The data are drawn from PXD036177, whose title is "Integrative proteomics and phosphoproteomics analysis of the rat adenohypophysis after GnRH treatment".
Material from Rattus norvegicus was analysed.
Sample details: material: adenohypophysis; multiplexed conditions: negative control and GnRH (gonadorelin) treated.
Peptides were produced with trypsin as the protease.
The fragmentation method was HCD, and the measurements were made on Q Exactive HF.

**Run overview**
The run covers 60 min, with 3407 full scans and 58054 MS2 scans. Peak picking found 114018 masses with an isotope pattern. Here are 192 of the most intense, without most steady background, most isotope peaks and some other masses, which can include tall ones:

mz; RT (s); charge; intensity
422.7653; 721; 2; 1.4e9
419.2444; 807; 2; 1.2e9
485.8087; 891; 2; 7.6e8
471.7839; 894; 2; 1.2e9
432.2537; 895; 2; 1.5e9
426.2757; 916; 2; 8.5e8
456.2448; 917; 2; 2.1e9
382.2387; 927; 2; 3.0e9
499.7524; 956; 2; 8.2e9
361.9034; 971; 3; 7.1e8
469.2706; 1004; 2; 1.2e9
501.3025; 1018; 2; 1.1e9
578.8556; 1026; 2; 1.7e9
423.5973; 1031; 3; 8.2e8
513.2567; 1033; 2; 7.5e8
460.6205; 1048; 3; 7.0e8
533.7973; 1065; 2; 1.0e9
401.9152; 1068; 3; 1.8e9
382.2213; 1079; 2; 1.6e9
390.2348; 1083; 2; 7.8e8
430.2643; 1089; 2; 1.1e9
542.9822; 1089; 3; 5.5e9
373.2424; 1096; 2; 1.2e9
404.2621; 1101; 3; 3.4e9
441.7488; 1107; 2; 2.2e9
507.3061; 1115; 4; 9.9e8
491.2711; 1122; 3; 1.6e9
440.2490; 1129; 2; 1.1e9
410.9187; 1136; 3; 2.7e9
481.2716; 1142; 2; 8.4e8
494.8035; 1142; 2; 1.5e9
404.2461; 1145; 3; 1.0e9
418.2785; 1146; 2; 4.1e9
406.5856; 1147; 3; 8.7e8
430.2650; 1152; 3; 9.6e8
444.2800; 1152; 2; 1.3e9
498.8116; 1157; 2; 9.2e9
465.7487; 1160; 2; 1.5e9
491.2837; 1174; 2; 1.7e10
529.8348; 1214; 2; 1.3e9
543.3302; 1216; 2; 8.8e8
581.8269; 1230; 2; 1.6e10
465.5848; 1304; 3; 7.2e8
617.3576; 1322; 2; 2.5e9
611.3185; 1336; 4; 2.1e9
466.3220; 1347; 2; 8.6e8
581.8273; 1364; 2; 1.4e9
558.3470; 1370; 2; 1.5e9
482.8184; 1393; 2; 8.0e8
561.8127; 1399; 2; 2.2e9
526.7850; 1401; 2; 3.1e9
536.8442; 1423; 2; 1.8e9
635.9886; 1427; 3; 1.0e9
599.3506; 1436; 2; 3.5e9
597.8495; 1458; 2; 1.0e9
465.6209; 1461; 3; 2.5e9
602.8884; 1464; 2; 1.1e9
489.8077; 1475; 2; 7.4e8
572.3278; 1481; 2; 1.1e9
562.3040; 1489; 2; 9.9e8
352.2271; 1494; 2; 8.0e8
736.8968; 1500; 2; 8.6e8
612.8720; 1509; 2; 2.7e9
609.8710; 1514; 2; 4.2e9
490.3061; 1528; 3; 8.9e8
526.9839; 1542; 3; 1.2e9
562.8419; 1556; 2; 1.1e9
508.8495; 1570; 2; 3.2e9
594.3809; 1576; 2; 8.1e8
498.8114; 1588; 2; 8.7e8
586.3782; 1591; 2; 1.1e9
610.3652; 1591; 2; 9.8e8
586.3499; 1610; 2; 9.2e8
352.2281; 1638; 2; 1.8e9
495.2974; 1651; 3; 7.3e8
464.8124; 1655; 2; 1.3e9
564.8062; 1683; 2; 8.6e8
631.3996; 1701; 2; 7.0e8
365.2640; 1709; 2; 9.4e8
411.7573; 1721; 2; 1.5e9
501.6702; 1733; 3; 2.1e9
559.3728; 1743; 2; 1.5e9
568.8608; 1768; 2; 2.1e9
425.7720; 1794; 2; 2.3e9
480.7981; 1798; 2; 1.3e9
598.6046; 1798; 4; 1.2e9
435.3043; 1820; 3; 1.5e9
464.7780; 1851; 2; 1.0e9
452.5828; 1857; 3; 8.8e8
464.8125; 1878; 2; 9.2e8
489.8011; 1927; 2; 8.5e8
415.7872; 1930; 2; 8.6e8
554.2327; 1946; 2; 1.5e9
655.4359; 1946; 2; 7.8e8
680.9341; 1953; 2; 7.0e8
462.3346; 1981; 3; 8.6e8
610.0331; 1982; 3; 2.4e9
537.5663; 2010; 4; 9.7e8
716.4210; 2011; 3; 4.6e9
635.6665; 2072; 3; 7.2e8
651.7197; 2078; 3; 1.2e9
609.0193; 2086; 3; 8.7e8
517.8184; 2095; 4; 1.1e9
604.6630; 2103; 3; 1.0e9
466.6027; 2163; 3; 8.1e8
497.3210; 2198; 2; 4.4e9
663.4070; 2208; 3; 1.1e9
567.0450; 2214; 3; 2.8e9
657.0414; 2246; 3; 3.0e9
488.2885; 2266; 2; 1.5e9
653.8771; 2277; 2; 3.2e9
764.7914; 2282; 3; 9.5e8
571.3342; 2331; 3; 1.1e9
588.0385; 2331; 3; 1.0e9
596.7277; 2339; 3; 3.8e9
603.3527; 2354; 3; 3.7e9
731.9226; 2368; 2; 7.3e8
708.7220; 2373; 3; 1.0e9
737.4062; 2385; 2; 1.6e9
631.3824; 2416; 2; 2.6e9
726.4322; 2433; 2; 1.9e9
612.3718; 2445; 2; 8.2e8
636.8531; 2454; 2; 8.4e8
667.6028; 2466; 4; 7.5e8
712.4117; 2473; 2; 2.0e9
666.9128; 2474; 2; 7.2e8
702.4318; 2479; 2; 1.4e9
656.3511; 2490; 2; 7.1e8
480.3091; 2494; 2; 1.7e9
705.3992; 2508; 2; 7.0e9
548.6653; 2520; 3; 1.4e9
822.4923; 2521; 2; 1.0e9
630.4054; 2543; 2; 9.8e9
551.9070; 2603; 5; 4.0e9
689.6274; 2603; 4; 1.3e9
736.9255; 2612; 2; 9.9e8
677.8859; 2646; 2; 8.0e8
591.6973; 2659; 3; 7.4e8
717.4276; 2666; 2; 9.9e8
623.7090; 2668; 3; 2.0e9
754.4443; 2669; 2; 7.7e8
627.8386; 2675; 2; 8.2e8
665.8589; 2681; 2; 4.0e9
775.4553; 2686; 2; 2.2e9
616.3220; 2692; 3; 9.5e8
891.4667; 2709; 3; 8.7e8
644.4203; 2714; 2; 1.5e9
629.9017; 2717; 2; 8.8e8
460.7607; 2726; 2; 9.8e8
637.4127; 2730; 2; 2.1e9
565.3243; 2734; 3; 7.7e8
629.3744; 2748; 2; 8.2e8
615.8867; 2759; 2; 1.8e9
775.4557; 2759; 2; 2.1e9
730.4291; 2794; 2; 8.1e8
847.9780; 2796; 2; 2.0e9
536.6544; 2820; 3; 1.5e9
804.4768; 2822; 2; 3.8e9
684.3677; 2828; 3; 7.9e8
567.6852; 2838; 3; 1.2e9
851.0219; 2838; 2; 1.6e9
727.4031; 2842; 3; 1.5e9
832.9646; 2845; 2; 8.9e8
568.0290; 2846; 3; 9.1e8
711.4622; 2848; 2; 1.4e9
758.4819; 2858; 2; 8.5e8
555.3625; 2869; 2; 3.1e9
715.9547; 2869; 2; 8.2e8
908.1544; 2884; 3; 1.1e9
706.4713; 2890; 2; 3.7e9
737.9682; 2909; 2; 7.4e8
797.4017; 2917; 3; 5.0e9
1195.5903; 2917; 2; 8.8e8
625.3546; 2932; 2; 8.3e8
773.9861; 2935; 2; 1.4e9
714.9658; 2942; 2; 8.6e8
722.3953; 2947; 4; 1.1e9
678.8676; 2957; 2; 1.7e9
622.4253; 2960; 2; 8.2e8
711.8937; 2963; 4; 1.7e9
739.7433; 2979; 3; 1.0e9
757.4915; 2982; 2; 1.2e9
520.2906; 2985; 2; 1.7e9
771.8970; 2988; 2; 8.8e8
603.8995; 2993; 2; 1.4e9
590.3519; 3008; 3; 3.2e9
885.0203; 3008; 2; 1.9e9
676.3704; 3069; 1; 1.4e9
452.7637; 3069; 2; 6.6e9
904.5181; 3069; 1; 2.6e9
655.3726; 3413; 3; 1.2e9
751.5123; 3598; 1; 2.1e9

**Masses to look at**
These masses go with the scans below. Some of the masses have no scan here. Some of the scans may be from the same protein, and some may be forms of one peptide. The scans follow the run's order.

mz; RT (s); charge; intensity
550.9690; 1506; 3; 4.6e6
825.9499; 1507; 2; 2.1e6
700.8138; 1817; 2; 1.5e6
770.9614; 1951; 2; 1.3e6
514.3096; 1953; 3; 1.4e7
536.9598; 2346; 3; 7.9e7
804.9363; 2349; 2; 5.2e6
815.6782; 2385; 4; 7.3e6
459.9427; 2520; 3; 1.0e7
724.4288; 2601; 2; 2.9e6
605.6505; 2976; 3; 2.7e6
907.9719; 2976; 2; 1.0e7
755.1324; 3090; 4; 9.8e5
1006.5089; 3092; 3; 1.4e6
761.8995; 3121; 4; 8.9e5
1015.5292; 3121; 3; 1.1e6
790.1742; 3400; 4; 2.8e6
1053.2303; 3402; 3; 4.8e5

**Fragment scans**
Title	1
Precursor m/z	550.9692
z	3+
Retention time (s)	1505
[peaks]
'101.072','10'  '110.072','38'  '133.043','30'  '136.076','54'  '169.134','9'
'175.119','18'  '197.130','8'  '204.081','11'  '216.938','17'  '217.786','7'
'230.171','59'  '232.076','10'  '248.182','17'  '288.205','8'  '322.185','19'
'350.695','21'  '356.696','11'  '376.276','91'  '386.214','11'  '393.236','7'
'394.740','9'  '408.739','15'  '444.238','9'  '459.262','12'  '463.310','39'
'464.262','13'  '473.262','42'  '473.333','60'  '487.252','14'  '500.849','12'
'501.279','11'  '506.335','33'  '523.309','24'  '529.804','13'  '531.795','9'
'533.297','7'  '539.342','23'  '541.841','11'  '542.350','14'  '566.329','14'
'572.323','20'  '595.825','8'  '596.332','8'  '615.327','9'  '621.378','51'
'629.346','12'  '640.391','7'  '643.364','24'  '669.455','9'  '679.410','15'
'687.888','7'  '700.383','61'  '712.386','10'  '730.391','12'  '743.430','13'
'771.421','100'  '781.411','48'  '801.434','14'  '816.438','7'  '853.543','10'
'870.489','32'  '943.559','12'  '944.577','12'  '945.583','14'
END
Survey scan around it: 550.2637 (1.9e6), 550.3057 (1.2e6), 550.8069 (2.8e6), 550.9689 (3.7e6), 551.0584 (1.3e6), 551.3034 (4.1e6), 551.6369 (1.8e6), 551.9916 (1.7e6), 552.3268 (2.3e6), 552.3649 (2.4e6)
Top hit: [TMT6plex]-GEGVAGAVC[Carbamidomethyl]ASSK[TMT6plex] [very strong, 99%]
From: Non-lysosomal glucosylceramidase (Gba2, Q5M868)
Annotation: C(cam) immonium = 133.043, cleaved tag = 230.171, y1 = 376.276, y2 = 463.310, b3 = 473.262, b4 = 572.323, y4 = 621.378, b5 = 643.364, b6 = 700.383, a7 = 743.430, b7 = 771.421, y5 = 781.411, b8 = 870.489

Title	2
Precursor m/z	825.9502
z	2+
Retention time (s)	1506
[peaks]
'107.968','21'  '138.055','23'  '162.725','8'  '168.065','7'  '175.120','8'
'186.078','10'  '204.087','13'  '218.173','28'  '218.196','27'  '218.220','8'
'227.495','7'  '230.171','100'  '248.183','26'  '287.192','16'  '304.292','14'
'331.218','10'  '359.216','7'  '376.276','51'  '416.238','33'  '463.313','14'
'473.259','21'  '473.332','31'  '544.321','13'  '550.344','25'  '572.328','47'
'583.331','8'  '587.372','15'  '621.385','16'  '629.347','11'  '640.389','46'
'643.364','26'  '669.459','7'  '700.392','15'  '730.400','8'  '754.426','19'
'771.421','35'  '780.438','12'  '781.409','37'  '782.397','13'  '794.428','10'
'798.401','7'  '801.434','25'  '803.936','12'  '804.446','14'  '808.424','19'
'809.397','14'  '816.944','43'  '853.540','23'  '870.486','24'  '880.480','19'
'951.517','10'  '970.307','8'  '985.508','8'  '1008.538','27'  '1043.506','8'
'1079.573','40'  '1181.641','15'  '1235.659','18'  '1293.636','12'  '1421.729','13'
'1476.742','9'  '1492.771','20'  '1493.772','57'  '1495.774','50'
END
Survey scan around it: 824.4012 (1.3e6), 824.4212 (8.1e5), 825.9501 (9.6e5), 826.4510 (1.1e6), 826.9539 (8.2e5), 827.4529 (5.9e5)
The same neutral mass as scan 1, at another charge and at about the same time. The peaks in common include scan 1's b5, b6, b7, b8, y1, y2, y4 and y5.
Top hit: [TMT6plex]-GEGVAGAVC[Carbamidomethyl]ASSK[TMT6plex] [very strong, 99%]
From: Non-lysosomal glucosylceramidase (Gba2, Q5M868)
Annotation: cleaved tag = 230.171, b1 = 287.192, y1 = 376.276, b2 = 416.238, y2 = 463.313, b3 = 473.259, y3 = 550.344, b4 = 572.328, y4 = 621.385, b5 = 643.364, b6 = 700.392, b7 = 771.421, y5 = 781.409, p-H2O 2+ = 816.944, b8 = 870.486, y6 = 880.480, y7 = 951.517, y8 = 1008.538, y9 = 1079.573, y11 = 1235.659

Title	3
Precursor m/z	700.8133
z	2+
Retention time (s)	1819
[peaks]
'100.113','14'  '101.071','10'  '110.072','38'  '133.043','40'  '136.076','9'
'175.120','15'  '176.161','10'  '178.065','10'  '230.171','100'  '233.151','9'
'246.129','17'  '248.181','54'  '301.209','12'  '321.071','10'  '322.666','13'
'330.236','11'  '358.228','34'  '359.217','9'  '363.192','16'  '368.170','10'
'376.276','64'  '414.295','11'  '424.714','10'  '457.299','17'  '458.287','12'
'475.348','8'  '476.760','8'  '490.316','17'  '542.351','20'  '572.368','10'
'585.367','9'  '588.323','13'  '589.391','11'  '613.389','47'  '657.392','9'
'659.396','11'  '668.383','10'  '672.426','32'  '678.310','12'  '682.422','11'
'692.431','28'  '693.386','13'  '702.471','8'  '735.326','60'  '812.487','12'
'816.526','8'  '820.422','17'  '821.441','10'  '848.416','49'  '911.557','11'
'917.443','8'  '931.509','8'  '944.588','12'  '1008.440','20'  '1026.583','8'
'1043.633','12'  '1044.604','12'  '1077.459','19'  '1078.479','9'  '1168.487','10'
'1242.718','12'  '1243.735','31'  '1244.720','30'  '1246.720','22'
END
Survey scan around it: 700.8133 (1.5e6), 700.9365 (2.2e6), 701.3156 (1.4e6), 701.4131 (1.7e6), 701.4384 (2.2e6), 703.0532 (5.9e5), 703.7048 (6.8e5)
Top hit: [TMT6plex]-NSSC[Carbamidomethyl]GLC[Carbamidomethyl]C[Carbamidomethyl]IT [strong, 90%]
From: Hepcidin (Hamp, Q99MH3)
Annotation: C(cam) immonium = 133.043, cleaved tag = 230.171, y2 = 233.151, b4 = 678.310, b5 = 735.326, a6 = 820.422, b6 = 848.416, b7 = 1008.440, b8 = 1168.487
Another precursor seems to contribute: [TMT6plex]-QVQNLVNK[TMT6plex], charge 2, m/z 700.94; its peaks: y1 = 376.276, b2 = 457.299, y2 = 490.316, y3 = 589.391, y4 = 702.471, b5 = 812.487, b6 = 911.557

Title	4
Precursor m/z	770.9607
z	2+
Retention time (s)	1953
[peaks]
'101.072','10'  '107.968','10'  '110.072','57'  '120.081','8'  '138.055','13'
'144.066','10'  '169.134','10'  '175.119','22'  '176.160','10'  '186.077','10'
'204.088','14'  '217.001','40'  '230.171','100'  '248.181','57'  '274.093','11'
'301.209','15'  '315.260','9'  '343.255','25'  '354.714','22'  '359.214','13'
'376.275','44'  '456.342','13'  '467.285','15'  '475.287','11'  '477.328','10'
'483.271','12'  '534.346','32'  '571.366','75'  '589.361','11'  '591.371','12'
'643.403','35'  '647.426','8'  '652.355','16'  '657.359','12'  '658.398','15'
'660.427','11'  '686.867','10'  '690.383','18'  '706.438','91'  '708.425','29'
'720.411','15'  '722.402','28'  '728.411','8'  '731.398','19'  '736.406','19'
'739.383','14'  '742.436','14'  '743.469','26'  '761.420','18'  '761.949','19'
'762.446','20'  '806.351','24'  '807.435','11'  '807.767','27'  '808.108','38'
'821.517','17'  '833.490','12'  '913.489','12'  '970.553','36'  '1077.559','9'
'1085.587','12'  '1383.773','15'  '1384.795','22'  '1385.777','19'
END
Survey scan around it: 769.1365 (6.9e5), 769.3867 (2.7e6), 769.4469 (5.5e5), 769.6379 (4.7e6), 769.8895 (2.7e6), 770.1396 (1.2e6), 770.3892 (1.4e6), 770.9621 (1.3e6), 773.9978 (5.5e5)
Top hit: [TMT6plex]-LIDHLENTK[TMT6plex] [very strong, 99%]
From: Probable ATP-dependent RNA helicase DDX47 (Ddx47, G3V727)
Annotation: H immonium = 110.072, cleaved tag = 230.171, a1 = 315.260, b1 = 343.255, b4 2+ = 354.714, y1 = 376.275, b2 = 456.342, y2 = 477.328, b3 = 571.366, y3 = 591.371, b4 = 708.425, y4 = 720.411, p-H2O 2+ = 761.949, p-NH3 2+ = 762.446, b5 = 821.517, y5 = 833.490, y6 = 970.553, y7 = 1085.587

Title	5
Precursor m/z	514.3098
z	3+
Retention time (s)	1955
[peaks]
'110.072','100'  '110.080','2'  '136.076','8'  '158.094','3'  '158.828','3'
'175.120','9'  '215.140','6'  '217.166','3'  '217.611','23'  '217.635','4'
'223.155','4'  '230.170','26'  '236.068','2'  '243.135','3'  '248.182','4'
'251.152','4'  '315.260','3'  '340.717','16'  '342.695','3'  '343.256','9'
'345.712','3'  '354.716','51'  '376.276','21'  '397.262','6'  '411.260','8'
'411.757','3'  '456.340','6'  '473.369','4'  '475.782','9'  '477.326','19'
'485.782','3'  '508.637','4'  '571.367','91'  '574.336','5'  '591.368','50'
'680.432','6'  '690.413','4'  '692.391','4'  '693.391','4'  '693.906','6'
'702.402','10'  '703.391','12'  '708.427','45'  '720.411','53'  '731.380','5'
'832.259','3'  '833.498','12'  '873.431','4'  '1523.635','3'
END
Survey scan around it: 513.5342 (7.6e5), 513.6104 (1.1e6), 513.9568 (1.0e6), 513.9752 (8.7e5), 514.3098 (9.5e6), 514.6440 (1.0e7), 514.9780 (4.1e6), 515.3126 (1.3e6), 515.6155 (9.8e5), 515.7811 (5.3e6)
The same neutral mass as scan 4, at another charge and at about the same time. Shared peaks include scan 4's b3, b4, b4 2+, y1, y2, y3, y4 and y5.
Top hit: [TMT6plex]-LIDHLENTK[TMT6plex] [very strong, 99%]
From: Probable ATP-dependent RNA helicase DDX47 (Ddx47, G3V727)
Annotation: H immonium = 110.072, internal LE-CO = 215.140, internal HL-CO = 223.155, cleaved tag = 230.170, internal LE = 243.135, internal HL = 251.152, a1 = 315.260, b1 = 343.256, b4-H2O 2+ = 345.712, b4 2+ = 354.716, y1 = 376.276, b5 2+ = 411.260, b2 = 456.340, b6 2+ = 475.782, y2 = 477.326, y6 2+ = 485.782, p-NH3 3+ = 508.637, b3 = 571.367, y3-NH3 = 574.336, y3 = 591.368, a4 = 680.432, b4-H2O = 690.413, y4-H2O = 702.402, y4-NH3 = 703.391, b4 = 708.427, y4 = 720.411, y5 = 833.498

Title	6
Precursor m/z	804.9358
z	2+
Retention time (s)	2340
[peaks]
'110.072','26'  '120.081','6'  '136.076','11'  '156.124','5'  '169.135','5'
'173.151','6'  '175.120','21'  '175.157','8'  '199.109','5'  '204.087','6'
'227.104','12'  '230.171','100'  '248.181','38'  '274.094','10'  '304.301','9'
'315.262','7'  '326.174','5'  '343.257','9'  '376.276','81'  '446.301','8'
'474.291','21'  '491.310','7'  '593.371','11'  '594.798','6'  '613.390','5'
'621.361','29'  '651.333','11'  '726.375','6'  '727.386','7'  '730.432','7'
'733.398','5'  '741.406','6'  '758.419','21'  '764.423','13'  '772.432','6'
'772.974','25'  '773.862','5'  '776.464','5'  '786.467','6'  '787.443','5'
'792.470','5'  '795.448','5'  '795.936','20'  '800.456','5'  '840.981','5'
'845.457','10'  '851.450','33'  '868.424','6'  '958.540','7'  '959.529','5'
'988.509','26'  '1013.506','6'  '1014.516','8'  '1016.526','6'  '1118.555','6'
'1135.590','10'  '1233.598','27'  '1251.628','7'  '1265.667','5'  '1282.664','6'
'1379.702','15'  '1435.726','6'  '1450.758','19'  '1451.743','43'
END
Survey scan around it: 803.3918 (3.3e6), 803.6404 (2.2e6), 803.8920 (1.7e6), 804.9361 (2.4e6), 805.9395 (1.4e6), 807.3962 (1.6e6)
Top hit: [TMT6plex]-PFFHSLC[Carbamidomethyl]DK[TMT6plex] [very strong, 99%]
From: Thioredoxin (Txn, P11232)
Annotation: H immonium = 110.072, F immonium = 120.081, cleaved tag = 230.171, y1 = 376.276, a2 = 446.301, b2 = 474.291, y2 = 491.310, a3 = 593.371, b3 = 621.361, y3 = 651.333, b4 = 758.419, y4 = 764.423, p-H2O 2+ = 795.936, b5 = 845.457, y5 = 851.450, b6 = 958.540, y6 = 988.509, b7 = 1118.555, y7 = 1135.590, b8 = 1233.598, y8 = 1282.664

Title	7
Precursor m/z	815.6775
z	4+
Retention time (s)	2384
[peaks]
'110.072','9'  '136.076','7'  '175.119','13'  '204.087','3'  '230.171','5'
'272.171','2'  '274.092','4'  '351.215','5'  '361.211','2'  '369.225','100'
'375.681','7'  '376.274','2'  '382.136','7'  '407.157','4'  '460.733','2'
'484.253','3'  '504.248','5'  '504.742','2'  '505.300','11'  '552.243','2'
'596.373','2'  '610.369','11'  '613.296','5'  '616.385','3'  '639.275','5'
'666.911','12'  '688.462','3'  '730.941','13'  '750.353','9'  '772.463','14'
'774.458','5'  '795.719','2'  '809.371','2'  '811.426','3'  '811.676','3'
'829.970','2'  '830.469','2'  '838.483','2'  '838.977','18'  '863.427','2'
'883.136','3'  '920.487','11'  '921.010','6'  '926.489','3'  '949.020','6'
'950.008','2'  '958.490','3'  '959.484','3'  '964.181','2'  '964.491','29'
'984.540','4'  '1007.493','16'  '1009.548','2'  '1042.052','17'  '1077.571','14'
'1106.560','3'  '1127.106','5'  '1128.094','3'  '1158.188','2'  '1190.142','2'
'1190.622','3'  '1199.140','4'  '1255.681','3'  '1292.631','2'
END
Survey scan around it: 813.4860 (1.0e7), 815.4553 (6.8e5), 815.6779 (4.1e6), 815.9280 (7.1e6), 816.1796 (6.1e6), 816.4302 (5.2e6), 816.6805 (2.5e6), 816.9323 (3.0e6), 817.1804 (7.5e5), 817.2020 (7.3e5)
Top hit: [TMT6plex]-MYQK[TMT6plex]PIIQSEYGADAVSGLHEDPPR [very strong, 99%]
From: Beta-glucuronidase (Gusb, P06760)
Annotation: H immonium = 110.072, Y immonium = 136.076, y1 = 175.119, cleaved tag = 230.171, y2 = 272.171, y3-H2O = 351.215, b1 = 361.211, y3 = 369.225, y6 2+ = 375.681, internal HED = 382.136, internal YGAD = 407.157, y8 2+ = 460.733, y4 = 484.253, y9 2+ = 504.248, b4 2+ = 505.300, b6 2+ = 610.369, y5 = 613.296, b7 2+ = 666.911, b8 2+ = 730.941, y6 = 750.353, b9 2+ = 774.458, p-NH3 4+ = 811.426, p-NH3 4+ isotope = 811.676, b10-H2O 2+ = 829.970, b10-NH3 2+ = 830.469, b10 2+ = 838.977, b20 3+ = 883.136, b12 2+ = 949.020, b22 3+ = 964.491, b13 2+ = 984.540, y9 = 1007.493, b14 2+ = 1042.052, b15 2+ = 1077.571, y10 = 1106.560, b16 2+ = 1127.106, b18-NH3 2+ = 1190.622, b18 2+ = 1199.140, b19 2+ = 1255.681, y12 = 1292.631

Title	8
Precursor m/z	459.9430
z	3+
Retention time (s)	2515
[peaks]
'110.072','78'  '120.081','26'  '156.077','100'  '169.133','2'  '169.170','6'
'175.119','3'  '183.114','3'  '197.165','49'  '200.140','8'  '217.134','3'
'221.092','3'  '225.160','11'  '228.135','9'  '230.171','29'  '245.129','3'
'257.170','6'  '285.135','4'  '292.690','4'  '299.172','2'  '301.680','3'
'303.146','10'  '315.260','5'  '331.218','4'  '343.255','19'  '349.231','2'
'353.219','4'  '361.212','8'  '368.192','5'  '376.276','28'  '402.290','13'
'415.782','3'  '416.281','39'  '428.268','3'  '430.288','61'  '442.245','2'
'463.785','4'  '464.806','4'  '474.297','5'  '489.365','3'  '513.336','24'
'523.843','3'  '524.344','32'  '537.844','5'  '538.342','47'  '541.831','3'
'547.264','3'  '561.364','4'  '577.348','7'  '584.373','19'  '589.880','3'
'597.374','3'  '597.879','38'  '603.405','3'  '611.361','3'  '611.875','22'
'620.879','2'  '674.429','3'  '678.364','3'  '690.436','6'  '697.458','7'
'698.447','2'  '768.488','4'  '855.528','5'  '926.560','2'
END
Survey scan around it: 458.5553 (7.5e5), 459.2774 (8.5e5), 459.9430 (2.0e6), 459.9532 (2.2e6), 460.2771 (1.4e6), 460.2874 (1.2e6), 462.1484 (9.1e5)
Top hit: [TMT6plex]-MIK[TMT6plex]PFFH [very strong, 98%]
From: Thioredoxin (Txn, P11232)
Annotation: H immonium = 110.072, F immonium = 120.081, y1 = 156.077, internal PF-CO = 217.134, cleaved tag = 230.171, internal PF = 245.129, y2-H2O = 285.135, y2 = 303.146, b1 = 361.212, b3 2+ = 416.281, b4 2+ = 464.806, b2 = 474.297, b5 2+ = 538.342, y4 = 547.264, b6 2+ = 611.875

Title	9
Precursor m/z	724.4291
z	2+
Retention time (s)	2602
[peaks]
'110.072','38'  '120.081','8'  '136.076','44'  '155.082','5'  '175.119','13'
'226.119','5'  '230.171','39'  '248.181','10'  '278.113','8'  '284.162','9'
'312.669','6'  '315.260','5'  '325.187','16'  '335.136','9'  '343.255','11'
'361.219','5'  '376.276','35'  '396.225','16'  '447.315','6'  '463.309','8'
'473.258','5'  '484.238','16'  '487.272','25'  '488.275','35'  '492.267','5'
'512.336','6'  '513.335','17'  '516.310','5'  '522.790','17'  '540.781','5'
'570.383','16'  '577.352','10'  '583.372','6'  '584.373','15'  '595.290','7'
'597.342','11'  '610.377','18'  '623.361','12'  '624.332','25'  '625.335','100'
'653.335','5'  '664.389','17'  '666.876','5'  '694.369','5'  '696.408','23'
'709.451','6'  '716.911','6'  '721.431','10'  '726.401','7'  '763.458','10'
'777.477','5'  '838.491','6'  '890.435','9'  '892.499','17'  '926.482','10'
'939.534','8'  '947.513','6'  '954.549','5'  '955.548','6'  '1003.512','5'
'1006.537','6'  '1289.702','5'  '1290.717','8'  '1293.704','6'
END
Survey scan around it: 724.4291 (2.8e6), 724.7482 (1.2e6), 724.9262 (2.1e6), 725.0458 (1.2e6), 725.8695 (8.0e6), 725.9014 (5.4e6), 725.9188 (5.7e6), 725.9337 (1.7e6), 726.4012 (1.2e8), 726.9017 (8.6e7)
Top hit: [TMT6plex]-LVQSGPLTTFR [strong, 90%]
From: Beta-glucuronidase (Gusb, P06760)
Annotation: F immonium = 120.081, y1 = 175.119, cleaved tag = 230.171, a1 = 315.260, b1 = 343.255, y7 2+ = 396.225, b3 = 570.383, y9 = 1006.537

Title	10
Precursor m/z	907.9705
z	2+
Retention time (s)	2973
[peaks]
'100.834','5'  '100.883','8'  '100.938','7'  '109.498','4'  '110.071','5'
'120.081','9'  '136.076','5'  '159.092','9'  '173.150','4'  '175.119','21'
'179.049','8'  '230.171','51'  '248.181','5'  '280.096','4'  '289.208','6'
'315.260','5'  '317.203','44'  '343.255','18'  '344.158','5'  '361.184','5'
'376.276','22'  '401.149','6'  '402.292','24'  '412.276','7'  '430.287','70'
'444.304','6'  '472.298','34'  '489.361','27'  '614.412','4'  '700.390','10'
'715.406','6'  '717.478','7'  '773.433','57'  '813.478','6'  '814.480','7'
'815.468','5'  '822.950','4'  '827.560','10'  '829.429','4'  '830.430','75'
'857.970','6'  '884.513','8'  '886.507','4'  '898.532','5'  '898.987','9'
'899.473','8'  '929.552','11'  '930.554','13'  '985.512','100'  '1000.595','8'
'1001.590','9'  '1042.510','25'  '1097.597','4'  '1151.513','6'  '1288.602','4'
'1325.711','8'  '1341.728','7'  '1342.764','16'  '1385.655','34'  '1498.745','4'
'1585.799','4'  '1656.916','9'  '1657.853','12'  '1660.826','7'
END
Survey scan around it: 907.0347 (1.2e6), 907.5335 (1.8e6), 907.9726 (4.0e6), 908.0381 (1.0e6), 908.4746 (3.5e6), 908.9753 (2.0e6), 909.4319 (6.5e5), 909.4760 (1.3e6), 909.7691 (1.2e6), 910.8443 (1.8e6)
Top hit: [TMT6plex]-SLPGMDPDWLIGER [very strong, 99%]
From: Endophilin-B2 (Sh3glb2, Q5PPJ9)
Annotation: W immonium = 159.092, y1 = 175.119, cleaved tag = 230.171, a1 = 289.208, b1 = 317.203, y3-NH3 = 344.158, y3 = 361.184, internal PGMD = 401.149, a2 = 402.292, b2-H2O = 412.276, b2 = 430.287, b5 = 715.406, y6 = 773.433, b6 = 830.430, y8 = 985.512, b8 = 1042.510, y11 = 1288.602, y12 = 1385.655, y13 = 1498.745

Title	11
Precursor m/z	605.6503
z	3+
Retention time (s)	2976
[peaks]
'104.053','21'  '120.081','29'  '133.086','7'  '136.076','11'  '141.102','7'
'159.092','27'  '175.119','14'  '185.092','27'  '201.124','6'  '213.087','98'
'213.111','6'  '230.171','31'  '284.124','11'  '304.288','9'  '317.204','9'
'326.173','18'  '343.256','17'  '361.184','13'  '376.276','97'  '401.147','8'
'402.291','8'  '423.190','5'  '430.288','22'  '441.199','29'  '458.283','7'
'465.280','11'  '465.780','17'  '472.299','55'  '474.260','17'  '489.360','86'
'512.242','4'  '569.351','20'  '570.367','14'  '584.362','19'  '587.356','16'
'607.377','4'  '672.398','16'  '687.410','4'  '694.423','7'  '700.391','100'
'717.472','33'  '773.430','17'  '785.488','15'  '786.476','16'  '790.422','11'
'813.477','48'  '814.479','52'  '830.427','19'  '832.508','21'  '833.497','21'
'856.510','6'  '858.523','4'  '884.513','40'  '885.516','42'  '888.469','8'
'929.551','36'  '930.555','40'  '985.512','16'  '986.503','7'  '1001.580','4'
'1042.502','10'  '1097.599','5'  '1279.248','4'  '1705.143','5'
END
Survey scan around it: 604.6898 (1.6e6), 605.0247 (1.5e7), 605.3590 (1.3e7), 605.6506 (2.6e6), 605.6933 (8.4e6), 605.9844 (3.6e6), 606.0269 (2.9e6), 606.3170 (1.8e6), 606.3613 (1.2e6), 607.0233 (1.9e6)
The same neutral mass as scan 10, at another charge and at about the same time. Shared peaks include that scan's b1, b2, b6, b8, y1, y3, y6 and y8.
Top hit: [TMT6plex]-SLPGMDPDWLIGER [very strong, 99%]
From: Endophilin-B2 (Sh3glb2, Q5PPJ9)
Annotation: M immonium = 104.053, W immonium = 159.092, y1 = 175.119, cleaved tag = 230.171, b1 = 317.204, y3 = 361.184, a2 = 402.291, b2 = 430.288, y4 = 474.260, y5-H2O = 569.351, b4 = 584.362, y5 = 587.356, y6 = 773.430, b6 = 830.427, y7 = 888.469, y8 = 985.512, b8 = 1042.502

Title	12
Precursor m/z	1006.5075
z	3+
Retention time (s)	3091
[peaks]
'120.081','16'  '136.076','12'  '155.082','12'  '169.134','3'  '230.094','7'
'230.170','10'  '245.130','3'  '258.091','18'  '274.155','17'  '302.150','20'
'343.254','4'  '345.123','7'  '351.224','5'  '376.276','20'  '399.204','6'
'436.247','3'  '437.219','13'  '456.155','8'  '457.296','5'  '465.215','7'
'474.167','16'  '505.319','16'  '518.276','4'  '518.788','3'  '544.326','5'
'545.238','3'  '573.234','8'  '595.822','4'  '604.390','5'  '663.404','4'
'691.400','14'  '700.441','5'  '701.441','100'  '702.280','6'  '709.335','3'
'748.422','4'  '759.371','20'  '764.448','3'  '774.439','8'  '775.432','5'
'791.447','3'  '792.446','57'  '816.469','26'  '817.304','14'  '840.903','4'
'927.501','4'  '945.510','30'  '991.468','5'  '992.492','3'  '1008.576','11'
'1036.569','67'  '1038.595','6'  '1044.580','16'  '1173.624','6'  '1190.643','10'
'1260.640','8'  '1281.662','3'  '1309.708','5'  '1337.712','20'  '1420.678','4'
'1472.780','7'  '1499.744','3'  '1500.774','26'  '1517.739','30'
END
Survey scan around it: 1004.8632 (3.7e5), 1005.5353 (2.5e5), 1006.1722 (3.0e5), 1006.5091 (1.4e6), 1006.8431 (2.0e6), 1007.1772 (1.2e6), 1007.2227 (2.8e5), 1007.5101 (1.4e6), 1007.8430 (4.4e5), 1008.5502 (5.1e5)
Top hit: [TMT6plex]-INSFTPFPGFYPC[Carbamidomethyl]SEVEDPVEK[TMT6plex] [very strong, 99%]
From: cGMP-inhibited 3',5'-cyclic phosphodiesterase 3B (Pde3b, Q63085)
Annotation: F immonium = 120.081, Y immonium = 136.076, internal PG = 155.082, internal PC[Carbamidomethyl]-CO = 230.094, cleaved tag = 230.170, internal PF = 245.130, internal PC[Carbamidomethyl] = 258.091, internal FPG = 302.150, b1 = 343.254, internal PC[Carbamidomethyl]S = 345.123, y4 2+ = 351.224, y1 = 376.276, internal PFPG = 399.204, b2 = 457.296, internal PGFY = 465.215, internal PC[Carbamidomethyl]SE = 474.167, y2 = 505.319, b3 = 544.326, internal PC[Carbamidomethyl]SEV = 573.234, y3 = 604.390, a4 = 663.404, b4 = 691.400, y4 = 701.441, internal PC[Carbamidomethyl]SEVE = 702.280, internal PFPGFY = 709.335, y11 2+ = 759.371, a5 = 764.448, b5-H2O = 774.439, b5 = 792.446, y5 = 816.469, y12 2+ = 840.903, y6-H2O = 927.501, y6 = 945.510, y15 2+ = 991.468, a7 = 1008.576, b7 = 1036.569, y7 = 1044.580, y8 = 1173.624, b9 = 1190.643, a10 = 1309.708, b10 = 1337.712, y10 = 1420.678, a11 = 1472.780, b11 = 1500.774, y11 = 1517.739

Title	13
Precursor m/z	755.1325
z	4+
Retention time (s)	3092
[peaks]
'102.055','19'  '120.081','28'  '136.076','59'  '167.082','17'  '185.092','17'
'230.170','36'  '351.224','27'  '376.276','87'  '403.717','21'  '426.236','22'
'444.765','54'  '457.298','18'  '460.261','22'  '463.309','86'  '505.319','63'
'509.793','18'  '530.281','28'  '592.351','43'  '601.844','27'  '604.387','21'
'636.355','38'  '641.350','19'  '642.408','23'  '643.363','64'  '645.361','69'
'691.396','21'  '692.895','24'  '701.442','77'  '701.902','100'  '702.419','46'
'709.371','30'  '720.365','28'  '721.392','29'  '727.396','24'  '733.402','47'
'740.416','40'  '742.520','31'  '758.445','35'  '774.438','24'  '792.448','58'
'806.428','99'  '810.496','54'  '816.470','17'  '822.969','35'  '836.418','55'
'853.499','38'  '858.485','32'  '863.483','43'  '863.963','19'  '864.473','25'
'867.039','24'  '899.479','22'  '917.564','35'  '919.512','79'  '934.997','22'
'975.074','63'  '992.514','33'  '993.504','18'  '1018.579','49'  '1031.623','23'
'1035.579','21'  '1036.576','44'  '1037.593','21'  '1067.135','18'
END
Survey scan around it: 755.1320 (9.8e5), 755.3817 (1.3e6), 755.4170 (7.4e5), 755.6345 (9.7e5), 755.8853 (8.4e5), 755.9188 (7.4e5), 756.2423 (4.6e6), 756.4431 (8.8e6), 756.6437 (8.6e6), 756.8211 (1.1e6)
The same neutral mass as scan 12, in a different charge state and at about the same time. Recurring here: scan 12's b5, b7, y1, y2, y3, y4, y4 2+ and y5.
Top hit: [TMT6plex]-INSFTPFPGFYPC[Carbamidomethyl]SEVEDPVEK[TMT6plex] [strong, 90%]
From: cGMP-inhibited 3',5'-cyclic phosphodiesterase 3B (Pde3b, Q63085)
Annotation: E immonium = 102.055, F immonium = 120.081, Y immonium = 136.076, cleaved tag = 230.170, y4 2+ = 351.224, y1 = 376.276, b2 = 457.298, y2 = 505.319, y3 = 604.387, b4 = 691.396, y4 = 701.442, b5-H2O = 774.438, b5 = 792.448, y5 = 816.470, b7 = 1036.576

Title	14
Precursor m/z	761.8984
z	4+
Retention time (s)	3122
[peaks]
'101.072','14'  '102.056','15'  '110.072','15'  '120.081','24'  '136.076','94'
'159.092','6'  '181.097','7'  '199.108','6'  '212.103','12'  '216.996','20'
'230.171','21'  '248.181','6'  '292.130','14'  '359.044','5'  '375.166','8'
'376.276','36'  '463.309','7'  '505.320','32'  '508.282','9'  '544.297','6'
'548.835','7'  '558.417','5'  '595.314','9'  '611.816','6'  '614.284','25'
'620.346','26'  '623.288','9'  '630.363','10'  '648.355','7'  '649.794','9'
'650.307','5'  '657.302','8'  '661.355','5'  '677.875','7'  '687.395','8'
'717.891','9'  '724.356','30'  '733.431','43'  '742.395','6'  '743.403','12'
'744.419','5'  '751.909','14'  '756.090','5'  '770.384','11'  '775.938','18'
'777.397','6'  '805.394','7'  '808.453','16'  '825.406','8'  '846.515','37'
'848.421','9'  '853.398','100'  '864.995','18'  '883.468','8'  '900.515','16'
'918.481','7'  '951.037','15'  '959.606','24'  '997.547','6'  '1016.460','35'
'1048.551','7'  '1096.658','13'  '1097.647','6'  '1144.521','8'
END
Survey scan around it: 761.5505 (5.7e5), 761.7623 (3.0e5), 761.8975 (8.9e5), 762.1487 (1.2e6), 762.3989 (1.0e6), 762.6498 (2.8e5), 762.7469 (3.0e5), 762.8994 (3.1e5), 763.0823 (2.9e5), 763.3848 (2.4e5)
Top hit: [TMT6plex]-MFSEEYQTALLENYHLILDEK[TMT6plex] [very strong, 99%]
From: Beta-glucuronidase (Gusb, P06760)
Annotation: Q immonium = 101.072, E immonium = 102.056, H immonium = 110.072, F immonium = 120.081, Y immonium = 136.076, cleaved tag = 230.171, internal YQ = 292.130, y1 = 376.276, y2 = 505.320, b2 = 508.282, y7 2+ = 548.835, b3 = 595.314, y3 = 620.346, y8 2+ = 630.363, y9 2+ = 687.395, b4 = 724.356, y4 = 733.431, y10-NH3 2+ = 743.403, y10 2+ = 751.909, y11 2+ = 808.453, a5 = 825.406, y5 = 846.515, b5 = 853.398, y12 2+ = 864.995, y13 2+ = 900.515, y14 2+ = 951.037, y6 = 959.606, b6 = 1016.460, y7 = 1096.658, b7 = 1144.521

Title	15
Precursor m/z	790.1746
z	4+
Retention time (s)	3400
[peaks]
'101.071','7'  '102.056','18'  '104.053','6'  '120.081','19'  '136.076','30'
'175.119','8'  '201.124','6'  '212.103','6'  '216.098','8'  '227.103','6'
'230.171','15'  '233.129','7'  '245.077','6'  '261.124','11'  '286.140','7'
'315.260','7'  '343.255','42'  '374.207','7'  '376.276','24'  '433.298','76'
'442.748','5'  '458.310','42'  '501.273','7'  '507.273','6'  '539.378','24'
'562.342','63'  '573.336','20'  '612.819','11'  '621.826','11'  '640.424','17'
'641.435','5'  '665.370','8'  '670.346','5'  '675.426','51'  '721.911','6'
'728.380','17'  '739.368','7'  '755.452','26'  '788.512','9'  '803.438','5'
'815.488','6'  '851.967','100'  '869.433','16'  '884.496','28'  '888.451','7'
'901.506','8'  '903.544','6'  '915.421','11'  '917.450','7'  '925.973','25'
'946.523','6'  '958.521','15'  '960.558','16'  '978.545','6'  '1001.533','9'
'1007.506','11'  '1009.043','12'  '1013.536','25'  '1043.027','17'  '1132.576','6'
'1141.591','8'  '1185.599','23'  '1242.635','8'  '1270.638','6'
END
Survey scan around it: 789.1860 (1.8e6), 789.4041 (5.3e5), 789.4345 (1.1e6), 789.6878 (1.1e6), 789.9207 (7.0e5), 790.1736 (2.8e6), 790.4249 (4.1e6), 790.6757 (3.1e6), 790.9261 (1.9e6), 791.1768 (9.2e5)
Top hit: no confident match

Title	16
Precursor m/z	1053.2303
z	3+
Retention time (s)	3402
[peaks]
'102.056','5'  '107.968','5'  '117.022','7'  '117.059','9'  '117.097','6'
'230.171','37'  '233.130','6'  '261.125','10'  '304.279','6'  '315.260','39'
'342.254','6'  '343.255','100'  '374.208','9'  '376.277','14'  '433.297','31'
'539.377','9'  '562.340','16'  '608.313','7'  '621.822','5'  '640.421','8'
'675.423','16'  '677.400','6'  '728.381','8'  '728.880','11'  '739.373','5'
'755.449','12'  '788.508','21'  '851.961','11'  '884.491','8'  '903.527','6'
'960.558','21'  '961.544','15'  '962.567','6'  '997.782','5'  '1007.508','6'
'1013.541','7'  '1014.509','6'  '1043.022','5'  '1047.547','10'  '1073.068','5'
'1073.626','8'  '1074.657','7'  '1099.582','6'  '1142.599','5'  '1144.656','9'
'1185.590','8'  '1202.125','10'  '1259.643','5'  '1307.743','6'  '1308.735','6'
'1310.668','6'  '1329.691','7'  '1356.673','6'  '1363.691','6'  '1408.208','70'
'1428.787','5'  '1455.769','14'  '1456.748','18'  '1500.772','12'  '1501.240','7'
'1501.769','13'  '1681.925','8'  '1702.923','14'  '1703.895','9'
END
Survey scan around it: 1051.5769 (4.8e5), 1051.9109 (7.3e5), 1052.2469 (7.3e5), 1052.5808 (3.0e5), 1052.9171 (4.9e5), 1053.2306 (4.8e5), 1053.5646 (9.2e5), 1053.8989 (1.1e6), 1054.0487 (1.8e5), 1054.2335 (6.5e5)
Top hit: no peptide assigned

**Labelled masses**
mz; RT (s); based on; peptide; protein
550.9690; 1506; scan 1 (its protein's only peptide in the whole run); [TMT6plex]-GEGVAGAVC[Carbamidomethyl]ASSK[TMT6plex]; Gba2 (rests on one peptide)
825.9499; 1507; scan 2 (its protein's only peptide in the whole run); [TMT6plex]-GEGVAGAVC[Carbamidomethyl]ASSK[TMT6plex]; Gba2 (rests on one peptide)
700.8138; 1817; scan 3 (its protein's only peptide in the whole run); [TMT6plex]-NSSC[Carbamidomethyl]GLC[Carbamidomethyl]C[Carbamidomethyl]IT; Hamp (rests on one peptide)
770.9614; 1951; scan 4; [TMT6plex]-LIDHLENTK[TMT6plex]; Ddx47
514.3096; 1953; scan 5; [TMT6plex]-LIDHLENTK[TMT6plex]; Ddx47
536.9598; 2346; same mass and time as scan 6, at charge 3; [TMT6plex]-PFFHSLC[Carbamidomethyl]DK[TMT6plex]; Txn
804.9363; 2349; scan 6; [TMT6plex]-PFFHSLC[Carbamidomethyl]DK[TMT6plex]; Txn
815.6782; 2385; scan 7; [TMT6plex]-MYQK[TMT6plex]PIIQSEYGADAVSGLHEDPPR; Gusb
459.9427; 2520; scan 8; [TMT6plex]-MIK[TMT6plex]PFFH; Txn
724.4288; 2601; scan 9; [TMT6plex]-LVQSGPLTTFR; Gusb
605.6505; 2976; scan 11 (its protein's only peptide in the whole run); [TMT6plex]-SLPGMDPDWLIGER; Sh3glb2 (rests on one peptide)
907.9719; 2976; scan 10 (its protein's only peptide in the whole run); [TMT6plex]-SLPGMDPDWLIGER; Sh3glb2 (rests on one peptide)
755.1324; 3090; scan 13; [TMT6plex]-INSFTPFPGFYPC[Carbamidomethyl]SEVEDPVEK[TMT6plex]; Pde3b
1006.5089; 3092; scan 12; [TMT6plex]-INSFTPFPGFYPC[Carbamidomethyl]SEVEDPVEK[TMT6plex]; Pde3b
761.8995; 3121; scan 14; [TMT6plex]-MFSEEYQTALLENYHLILDEK[TMT6plex]; Gusb
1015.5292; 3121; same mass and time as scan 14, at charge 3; [TMT6plex]-MFSEEYQTALLENYHLILDEK[TMT6plex]; Gusb
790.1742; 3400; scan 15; unknown; -
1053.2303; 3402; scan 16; unknown; -

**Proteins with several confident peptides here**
- Scans 6 and 8: 2 peptides of Thioredoxin (Txn, P11232). These scans cover residues 37-48 of its 105 residues.
- Scans 7, 9 and 14: 3 peptides of Beta-glucuronidase (Gusb, P06760). These scans cover residues 156-166 and 527-572 of its 648 residues.